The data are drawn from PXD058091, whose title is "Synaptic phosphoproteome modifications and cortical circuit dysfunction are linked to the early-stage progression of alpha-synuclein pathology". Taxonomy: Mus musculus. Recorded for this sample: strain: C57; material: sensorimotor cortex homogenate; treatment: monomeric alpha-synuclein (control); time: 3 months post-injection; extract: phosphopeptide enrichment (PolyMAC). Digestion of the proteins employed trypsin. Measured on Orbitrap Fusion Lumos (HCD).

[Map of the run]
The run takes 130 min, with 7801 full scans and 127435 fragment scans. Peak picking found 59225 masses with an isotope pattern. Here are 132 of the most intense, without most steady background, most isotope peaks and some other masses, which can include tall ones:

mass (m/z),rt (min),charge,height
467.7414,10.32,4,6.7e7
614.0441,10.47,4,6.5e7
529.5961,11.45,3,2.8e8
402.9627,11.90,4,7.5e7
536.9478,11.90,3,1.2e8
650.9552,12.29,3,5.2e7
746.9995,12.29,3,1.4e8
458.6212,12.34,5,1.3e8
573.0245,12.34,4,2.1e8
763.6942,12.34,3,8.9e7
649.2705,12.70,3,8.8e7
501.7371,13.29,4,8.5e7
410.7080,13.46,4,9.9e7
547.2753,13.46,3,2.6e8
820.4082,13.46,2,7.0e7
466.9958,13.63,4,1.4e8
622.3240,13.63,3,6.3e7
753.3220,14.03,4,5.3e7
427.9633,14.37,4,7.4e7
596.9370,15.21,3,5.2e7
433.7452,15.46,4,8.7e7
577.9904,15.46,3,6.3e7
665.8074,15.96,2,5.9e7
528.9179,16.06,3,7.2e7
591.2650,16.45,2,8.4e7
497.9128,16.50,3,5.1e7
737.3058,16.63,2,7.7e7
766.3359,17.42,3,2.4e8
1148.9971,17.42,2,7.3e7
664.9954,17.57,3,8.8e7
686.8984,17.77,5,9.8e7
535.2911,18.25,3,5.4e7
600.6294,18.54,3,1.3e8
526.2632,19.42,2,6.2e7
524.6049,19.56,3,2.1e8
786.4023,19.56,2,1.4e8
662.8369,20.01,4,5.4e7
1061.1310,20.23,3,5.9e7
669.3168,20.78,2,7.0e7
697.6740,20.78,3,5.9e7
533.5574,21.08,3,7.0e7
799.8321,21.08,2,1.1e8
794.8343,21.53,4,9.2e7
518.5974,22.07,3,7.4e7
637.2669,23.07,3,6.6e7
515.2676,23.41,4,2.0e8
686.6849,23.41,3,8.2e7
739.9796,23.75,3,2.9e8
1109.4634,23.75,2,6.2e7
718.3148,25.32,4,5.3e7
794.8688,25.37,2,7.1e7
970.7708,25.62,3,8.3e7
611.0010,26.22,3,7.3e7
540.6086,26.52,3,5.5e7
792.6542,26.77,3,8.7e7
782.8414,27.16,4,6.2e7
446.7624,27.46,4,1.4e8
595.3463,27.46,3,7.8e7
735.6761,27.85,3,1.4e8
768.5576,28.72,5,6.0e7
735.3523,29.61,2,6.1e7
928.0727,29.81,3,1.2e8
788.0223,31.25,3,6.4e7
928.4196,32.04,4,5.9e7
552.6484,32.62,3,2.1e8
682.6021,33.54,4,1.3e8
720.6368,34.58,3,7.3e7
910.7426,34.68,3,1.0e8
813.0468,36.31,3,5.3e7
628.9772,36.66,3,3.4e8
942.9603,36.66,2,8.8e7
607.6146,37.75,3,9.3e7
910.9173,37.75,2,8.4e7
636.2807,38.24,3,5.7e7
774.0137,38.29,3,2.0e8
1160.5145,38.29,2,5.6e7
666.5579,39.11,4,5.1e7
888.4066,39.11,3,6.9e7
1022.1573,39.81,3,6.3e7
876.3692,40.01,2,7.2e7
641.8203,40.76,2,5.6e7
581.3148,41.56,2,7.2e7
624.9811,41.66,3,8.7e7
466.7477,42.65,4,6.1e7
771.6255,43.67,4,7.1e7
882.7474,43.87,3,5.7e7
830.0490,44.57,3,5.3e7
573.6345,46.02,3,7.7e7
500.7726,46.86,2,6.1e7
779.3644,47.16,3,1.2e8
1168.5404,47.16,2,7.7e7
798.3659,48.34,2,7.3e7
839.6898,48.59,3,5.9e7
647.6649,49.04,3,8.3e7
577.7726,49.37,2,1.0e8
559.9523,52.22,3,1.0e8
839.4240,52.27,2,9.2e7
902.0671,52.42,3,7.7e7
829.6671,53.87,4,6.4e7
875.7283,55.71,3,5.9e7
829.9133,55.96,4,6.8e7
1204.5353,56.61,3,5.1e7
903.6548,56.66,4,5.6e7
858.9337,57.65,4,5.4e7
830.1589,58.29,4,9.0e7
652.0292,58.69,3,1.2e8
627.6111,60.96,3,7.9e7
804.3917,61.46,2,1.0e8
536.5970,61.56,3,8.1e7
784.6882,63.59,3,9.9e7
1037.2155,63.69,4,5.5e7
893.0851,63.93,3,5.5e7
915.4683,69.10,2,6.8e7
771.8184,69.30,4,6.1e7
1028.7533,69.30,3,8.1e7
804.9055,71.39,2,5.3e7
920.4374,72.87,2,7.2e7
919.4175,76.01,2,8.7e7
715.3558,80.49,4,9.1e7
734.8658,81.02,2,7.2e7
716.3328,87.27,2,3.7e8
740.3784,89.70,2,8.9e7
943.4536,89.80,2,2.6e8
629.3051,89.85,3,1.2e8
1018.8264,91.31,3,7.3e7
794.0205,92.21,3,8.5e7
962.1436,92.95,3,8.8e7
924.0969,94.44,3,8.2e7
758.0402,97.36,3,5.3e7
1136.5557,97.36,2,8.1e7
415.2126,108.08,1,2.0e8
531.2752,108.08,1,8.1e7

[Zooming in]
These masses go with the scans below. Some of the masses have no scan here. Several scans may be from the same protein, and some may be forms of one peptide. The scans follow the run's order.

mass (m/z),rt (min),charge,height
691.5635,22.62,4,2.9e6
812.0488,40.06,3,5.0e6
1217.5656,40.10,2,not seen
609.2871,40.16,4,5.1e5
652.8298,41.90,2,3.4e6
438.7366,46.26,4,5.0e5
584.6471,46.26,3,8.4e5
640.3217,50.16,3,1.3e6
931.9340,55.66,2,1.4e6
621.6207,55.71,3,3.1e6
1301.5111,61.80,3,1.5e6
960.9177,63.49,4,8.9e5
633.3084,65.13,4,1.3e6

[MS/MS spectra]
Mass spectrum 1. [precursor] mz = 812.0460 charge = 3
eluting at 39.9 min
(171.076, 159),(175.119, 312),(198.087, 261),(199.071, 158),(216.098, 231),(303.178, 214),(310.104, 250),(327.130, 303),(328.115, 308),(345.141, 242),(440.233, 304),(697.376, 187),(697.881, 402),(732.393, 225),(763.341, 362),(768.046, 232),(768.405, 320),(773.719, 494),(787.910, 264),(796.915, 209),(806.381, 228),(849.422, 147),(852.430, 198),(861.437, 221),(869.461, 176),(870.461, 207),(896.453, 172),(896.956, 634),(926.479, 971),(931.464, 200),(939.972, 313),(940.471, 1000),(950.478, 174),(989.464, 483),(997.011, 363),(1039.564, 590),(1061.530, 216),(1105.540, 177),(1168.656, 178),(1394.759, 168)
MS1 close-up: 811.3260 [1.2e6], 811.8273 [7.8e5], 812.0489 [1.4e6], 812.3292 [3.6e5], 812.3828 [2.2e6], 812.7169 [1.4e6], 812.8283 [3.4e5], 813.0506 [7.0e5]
Putative IDs:
1) QSELSAEES[Phospho]PEKLGTSQLHQR (98%)
Annotation:
- 175.119: y(1)+
- 198.087: b(2)-H2O+
- 199.071: b(2)-NH3+
- 216.098: b(2)+
- 303.178: y(2)+
- 327.130: b(3)-H2O+
- 328.115: b(3)-NH3+
- 345.141: b(3)+
- 440.233: y(3)+
- 697.376: y(12)++
- 768.405: y(6)+
- 806.381: precursor-NH3+++
- 852.430: y(7)-NH3+
- 869.461: y(7)+
- 896.453: y(16)-H3PO4++
- 926.479: y(8)+
- 939.972: y(17)-H3PO4++
- 1039.564: y(9)+

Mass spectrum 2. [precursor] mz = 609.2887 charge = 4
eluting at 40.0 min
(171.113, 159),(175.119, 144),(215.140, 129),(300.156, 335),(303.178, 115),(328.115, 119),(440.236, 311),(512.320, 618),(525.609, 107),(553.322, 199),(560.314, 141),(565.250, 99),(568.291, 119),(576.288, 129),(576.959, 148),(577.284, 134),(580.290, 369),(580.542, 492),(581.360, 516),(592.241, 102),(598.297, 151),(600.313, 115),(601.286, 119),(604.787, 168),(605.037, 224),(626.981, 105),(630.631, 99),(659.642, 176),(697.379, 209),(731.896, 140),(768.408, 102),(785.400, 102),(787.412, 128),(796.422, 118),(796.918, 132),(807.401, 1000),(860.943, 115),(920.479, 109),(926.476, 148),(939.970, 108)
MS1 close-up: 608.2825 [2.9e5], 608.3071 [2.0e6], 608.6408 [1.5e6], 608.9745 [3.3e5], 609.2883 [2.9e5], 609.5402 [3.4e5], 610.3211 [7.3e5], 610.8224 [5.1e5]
The same neutral mass as scan 1, at another charge and at about the same time. Shared peaks include scan 1's y(1)+, y(2)+, y(3)+, y(6)+, y(8)+ and y(12)++.
Putative IDs:
1) QSELSAEES[Phospho]PEKLGTSQLHQR (98%)
Annotation:
- 175.119: y(1)+
- 303.178: y(2)+
- 328.115: b(3)-NH3+
- 440.236: y(3)+
- 553.322: y(4)+
- 604.787: precursor-H2O++++
- 605.037: precursor-NH3++++
- 630.631: y(16)+++
- 659.642: y(17)+++
- 697.379: y(12)++
- 731.896: y(13)-H3PO4++
- 768.408: y(6)+
- 796.422: y(14)-H3PO4++
- 796.918: y(14)-H3PO4++ 13C
- 860.943: y(15)-H3PO4++
- 926.476: y(8)+
- 939.970: y(17)-H3PO4++

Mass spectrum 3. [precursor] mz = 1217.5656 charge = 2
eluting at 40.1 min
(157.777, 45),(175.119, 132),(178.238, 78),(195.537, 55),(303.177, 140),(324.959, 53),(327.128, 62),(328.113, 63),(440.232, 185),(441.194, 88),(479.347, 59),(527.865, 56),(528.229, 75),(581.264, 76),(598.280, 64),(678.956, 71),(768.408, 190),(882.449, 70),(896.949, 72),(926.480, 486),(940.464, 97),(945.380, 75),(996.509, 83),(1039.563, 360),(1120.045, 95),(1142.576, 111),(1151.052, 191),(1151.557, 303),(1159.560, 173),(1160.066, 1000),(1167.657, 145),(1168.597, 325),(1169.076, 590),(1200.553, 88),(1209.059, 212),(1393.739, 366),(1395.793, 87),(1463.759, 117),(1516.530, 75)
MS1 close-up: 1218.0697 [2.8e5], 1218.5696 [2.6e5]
The same neutral mass as scan 1, at another charge and at about the same time. Shared peaks include that scan's y(1)+, y(2)+, y(3)+, y(6)+, y(8)+ and y(9)+.
Putative IDs:
1) QSELSAEES[Phospho]PEKLGTSQLHQR (85%)
2) another sequence or form (15%)
Annotation:
- 175.119: y(1)+
- 303.177: y(2)+
- 327.128: b(3)-H2O+
- 328.113: b(3)-NH3+
- 440.232: y(3)+
- 441.194: b(4)-NH3+
- 528.229: b(5)-NH3+
- 598.280: b(6)-H2O+
- 768.408: y(6)+
- 926.480: y(8)+
- 996.509: y(18)-H3PO4++
- 1039.563: y(9)+
- 1167.657: y(10)+
- 1209.059: precursor-NH3++

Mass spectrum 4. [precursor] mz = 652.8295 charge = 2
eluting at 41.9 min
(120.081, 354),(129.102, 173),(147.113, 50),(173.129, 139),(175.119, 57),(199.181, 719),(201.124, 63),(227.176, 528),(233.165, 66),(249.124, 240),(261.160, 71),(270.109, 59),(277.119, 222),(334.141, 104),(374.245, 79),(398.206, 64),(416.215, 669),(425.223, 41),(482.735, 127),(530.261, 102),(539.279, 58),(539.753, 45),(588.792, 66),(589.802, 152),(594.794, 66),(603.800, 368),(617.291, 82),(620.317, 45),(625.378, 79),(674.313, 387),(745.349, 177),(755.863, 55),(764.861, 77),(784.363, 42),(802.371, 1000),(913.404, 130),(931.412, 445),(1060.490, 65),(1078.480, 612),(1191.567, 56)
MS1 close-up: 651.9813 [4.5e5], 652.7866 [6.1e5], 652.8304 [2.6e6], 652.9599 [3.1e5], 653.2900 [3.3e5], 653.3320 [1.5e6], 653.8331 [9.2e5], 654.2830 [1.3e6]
Putative IDs:
1) LLFEGAGSNPGDK (99%)
Annotation:
- 120.081: immonium F
- 129.102: y(1)-H2O+
- 147.113: y(1)+
- 199.181: a(2)+
- 227.176: b(2)+
- 233.165: internal LF-CO
- 249.124: internal FE-CO
- 261.160: internal LF
- 270.109: internal PGD
- 277.119: internal FE
- 334.141: internal FEG
- 374.245: b(3)+
- 398.206: y(4)-H2O+
- 416.215: y(4)+
- 530.261: y(5)+
- 617.291: y(6)+
- 674.313: y(7)+
- 745.349: y(8)+
- 784.363: y(9)-H2O+
- 802.371: y(9)+
- 913.404: y(10)-H2O+
- 931.412: y(10)+
- 1078.480: y(11)+
- 1191.567: y(12)+

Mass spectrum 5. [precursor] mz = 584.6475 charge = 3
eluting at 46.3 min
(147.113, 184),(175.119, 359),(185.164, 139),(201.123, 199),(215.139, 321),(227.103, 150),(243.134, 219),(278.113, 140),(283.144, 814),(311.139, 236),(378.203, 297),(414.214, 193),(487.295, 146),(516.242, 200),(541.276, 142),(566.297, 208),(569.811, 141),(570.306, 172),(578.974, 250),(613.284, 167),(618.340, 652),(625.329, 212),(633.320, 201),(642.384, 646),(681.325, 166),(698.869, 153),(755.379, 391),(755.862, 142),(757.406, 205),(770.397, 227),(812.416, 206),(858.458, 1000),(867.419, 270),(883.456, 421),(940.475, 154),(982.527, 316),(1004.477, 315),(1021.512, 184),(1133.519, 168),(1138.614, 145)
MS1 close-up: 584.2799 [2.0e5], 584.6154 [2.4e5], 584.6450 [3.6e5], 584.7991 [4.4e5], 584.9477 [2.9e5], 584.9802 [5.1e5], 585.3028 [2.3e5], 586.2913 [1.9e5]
Putative IDs:
1) KDLEQGVVGAHGLLC[Carbamidomethyl]R (90%)
Annotation:
- 175.119: y(1)+
- 227.103: b(2)-NH3+
- 378.203: y(6)++
- 569.811: y(11)++
- 578.974: precursor-NH3+++
- 618.340: y(5)+
- 625.329: y(12)-NH3++
- 770.397: b(7)+
- 812.416: y(15)++
- 883.456: y(8)+
- 982.527: y(9)+
- 1138.614: y(11)+
Likely co-fragmented peptide: IEYNVEHSVDYVER/3 at m/z 584.61, with b(2)+ 243.134, y(4)+ 566.297, y(5)+ 681.325, y(7)+ 867.419, y(8)+ 1004.477, y(9)+ 1133.519

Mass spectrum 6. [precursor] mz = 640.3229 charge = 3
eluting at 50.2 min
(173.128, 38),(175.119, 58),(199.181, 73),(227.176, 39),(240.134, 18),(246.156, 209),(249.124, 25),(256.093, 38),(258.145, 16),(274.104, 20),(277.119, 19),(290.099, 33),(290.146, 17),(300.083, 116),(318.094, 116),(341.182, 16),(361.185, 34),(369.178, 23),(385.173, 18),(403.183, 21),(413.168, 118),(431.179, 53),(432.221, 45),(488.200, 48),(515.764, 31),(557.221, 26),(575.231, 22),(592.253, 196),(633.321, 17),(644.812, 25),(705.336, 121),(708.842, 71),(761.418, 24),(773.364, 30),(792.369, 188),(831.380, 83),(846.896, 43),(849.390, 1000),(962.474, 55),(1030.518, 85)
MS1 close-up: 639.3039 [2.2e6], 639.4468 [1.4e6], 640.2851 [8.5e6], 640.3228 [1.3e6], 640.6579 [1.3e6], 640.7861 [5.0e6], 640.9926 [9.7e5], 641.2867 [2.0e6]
Relative to scan 4, this peptide measures about 614.30 Da heavier. Shared peaks include that scan's b(2)+. Shifted by that mass: scan 4's y(1)+ to 761.418 (y(6)+ here), y(4)+ to 1030.518 (y(9)+ here).
Putative IDs:
1) LLFEGAGSNPGDKTLEDR (99%)
Annotation:
- 175.119: y(1)+
- 199.181: a(2)+
- 227.176: b(2)+
- 290.146: y(2)+
- 515.764: y(9)++
- 633.321: y(5)+
- 644.812: y(12)++
- 708.842: y(14)++
- 761.418: y(6)+
- 773.364: y(15)++
- 846.896: y(16)++
- 1030.518: y(9)+

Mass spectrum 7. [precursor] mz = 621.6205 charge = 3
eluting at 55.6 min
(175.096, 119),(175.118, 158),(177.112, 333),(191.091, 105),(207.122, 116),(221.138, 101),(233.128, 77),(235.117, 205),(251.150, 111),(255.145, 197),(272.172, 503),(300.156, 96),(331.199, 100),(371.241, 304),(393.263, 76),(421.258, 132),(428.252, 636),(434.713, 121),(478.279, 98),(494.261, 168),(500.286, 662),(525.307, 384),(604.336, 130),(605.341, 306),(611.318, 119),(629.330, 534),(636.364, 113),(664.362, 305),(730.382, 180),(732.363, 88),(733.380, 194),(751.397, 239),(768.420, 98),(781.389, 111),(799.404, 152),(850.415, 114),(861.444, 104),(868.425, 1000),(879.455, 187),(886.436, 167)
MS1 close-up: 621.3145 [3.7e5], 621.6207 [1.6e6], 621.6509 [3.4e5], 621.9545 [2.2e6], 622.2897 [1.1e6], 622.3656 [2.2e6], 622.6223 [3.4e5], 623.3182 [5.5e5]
Putative IDs:
1) GLLHGWSQSS[Phospho]TEEVPR (75%)
2) GLLHGWSQS[Phospho]STEEVPR (25%)
Annotation (top candidate):
- 175.118: y(1)+
- 251.150: internal LH
- 255.145: y(2)-NH3+
- 272.172: y(2)+
- 371.241: y(3)+
- 393.263: a(4)+
- 421.258: b(4)+
- 478.279: b(5)+
- 500.286: y(4)+
- 611.318: y(5)-H2O+
- 629.330: y(5)+
- 636.364: a(6)+
- 664.362: b(6)+
- 730.382: y(6)+
- 733.380: b(7)-H2O+
- 751.397: b(7)+
- 799.404: y(7)-H3PO4+
- 861.444: b(8)-H2O+
- 879.455: b(8)+
- 886.436: y(8)-H3PO4+

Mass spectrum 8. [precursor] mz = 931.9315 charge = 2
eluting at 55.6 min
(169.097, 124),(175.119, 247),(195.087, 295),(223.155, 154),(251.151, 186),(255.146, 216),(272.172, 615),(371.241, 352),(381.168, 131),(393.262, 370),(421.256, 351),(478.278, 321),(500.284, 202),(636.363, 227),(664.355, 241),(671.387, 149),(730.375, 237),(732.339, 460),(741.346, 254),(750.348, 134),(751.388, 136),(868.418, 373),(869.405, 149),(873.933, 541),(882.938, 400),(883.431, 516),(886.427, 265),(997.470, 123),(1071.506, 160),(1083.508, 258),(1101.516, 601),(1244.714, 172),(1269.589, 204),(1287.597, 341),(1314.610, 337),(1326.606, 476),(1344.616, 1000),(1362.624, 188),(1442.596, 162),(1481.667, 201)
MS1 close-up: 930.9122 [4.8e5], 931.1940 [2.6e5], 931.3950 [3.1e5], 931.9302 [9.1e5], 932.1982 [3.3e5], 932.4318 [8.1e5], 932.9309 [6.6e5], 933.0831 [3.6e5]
Putative IDs:
1) GLLHGWSQSS[Phospho]TEEVPR (55%)
2) GLLHGWSQS[Phospho]STEEVPR (40%)
Annotation (top candidate):
- 175.119: y(1)+
- 195.087: internal HG
- 223.155: internal LH-CO
- 251.151: internal LH
- 255.146: y(2)-NH3+
- 272.172: y(2)+
- 371.241: y(3)+
- 381.168: internal HGW
- 393.262: a(4)+
- 421.256: b(4)+
- 478.278: b(5)+
- 500.284: y(4)+
- 636.363: a(6)+
- 664.355: b(6)+
- 730.375: y(6)+
- 741.346: y(13)-H3PO4++
- 751.388: b(7)+
- 882.938: precursor-H3PO4++
- 886.427: y(8)-H3PO4+
- 1101.516: y(10)-H3PO4+
- 1287.597: y(11)-H3PO4+
- 1344.616: y(12)-H3PO4+
- 1442.596: y(12)+
- 1481.667: y(13)-H3PO4+

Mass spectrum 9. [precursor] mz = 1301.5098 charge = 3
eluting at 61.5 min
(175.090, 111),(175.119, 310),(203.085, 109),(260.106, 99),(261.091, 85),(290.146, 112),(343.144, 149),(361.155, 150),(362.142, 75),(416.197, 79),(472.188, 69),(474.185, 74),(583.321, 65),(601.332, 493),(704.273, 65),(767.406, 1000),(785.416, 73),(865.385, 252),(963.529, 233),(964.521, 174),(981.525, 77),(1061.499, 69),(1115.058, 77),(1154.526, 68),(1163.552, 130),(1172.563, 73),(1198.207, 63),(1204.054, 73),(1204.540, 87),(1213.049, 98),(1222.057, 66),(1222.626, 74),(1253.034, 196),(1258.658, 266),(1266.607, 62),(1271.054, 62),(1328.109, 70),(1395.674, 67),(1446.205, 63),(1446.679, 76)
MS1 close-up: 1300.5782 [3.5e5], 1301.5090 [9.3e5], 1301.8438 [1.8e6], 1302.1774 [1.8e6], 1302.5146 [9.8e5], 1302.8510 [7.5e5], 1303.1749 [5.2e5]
Putative IDs: unknown

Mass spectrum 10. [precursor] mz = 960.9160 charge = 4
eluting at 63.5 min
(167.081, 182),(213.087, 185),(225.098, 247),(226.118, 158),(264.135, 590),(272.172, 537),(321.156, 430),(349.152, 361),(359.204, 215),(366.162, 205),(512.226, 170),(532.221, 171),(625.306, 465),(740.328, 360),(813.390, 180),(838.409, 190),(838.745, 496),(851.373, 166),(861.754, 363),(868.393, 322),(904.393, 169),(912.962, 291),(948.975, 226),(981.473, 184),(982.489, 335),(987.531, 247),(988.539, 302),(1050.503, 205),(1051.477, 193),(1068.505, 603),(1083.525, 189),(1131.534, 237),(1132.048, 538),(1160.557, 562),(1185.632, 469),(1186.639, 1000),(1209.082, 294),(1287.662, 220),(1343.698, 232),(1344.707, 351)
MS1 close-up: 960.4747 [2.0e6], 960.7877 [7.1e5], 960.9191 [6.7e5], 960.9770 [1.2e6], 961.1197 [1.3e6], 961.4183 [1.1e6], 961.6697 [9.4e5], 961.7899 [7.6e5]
Putative IDs:
1) MPHSAS[Phospho]FPDVDTTSNYHAQDYGSALSLQDHESPR (45%)
2) MPHS[Phospho]ASFPDVDTTSNYHAQDYGSALSLQDHESPR (30%)
3) another sequence or form (25%)
Annotation (top candidate):
- 272.172: y(2)+
- 359.204: y(3)+
- 366.162: b(3)+
- 625.306: y(5)+
- 740.328: y(6)+
- 851.373: y(7)-NH3+
- 868.393: y(7)+
- 981.473: y(8)+
- 1050.503: y(9)-H2O+
- 1068.505: y(9)+

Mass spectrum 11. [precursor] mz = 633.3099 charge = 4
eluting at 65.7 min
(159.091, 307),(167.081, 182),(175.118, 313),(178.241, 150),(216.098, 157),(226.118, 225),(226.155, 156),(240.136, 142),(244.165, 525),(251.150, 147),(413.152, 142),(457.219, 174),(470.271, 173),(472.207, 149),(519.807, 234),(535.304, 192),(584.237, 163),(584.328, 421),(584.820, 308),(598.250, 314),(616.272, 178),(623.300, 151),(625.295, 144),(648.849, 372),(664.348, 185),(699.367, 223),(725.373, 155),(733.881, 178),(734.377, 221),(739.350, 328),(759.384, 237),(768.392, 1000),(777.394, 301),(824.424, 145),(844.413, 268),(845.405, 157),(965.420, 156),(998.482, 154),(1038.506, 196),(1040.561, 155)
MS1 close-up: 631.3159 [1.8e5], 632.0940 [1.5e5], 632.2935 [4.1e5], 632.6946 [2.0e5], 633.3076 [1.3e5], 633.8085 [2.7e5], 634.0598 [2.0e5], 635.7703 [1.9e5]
Putative IDs:
1) GLLHGWSQSS[Phospho]TEEVPRDVVPTR (65%)
2) GLLHGWSQSST[Phospho]EEVPRDVVPTR (10%)
3) GLLHGWSQS[Phospho]STEEVPRDVVPTR (10%)
4) another sequence or form (15%)
Annotation (top candidate):
- 159.091: immonium W
- 175.118: y(1)+
- 470.271: y(8)++
- 519.807: y(9)++
- 584.328: y(10)++
- 648.849: y(11)++
- 664.348: b(6)+
- 699.367: y(12)++
- 733.881: y(13)-H3PO4++
- 734.377: y(13)-H3PO4++ 13C
- 777.394: y(14)-H3PO4++

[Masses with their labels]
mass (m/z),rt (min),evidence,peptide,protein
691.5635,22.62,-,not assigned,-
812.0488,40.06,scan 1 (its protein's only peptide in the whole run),QSELSAEES[Phospho]PEKLGTSQLHQR,Ccdc93 (rests on one peptide)
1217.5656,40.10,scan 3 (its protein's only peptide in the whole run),QSELSAEES[Phospho]PEKLGTSQLHQR,Ccdc93 (rests on one peptide)
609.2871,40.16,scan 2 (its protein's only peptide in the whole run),QSELSAEES[Phospho]PEKLGTSQLHQR,Ccdc93 (rests on one peptide)
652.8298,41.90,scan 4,LLFEGAGSNPGDK,Atp6v0d1
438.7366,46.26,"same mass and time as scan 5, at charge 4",KDLEQGVVGAHGLLC[Carbamidomethyl]R,Grhpr
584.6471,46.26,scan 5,KDLEQGVVGAHGLLC[Carbamidomethyl]R,Grhpr
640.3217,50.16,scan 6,LLFEGAGSNPGDKTLEDR,Atp6v0d1
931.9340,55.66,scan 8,GLLHGWSQSS[Phospho]TEEVPR (site uncertain),Sorbs2
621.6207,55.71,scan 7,GLLHGWSQSS[Phospho]TEEVPR (site uncertain),Sorbs2
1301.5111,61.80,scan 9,not assigned,-
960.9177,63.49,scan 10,MPHSAS[Phospho]FPDVDTTSNYHAQDYGSALSLQDHESPR (only a guess),"Sorbs2, if the peptide is right"
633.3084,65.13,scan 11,GLLHGWSQSS[Phospho]TEEVPRDVVPTR (site uncertain),Sorbs2

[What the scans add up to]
- Scans 4 and 6: 2 peptides of V-type proton ATPase subunit d 1 (Atp6v0d1, P51863). These scans cover residues 276-293 of its 351 residues.
- Scans 7, 8 and 11: 2 peptides of Sorbin and SH3 domain-containing protein 2 (Sorbs2, Q3UTJ2). These scans cover residues 568-589 of its 1180 residues. Scan 10 may belong here too.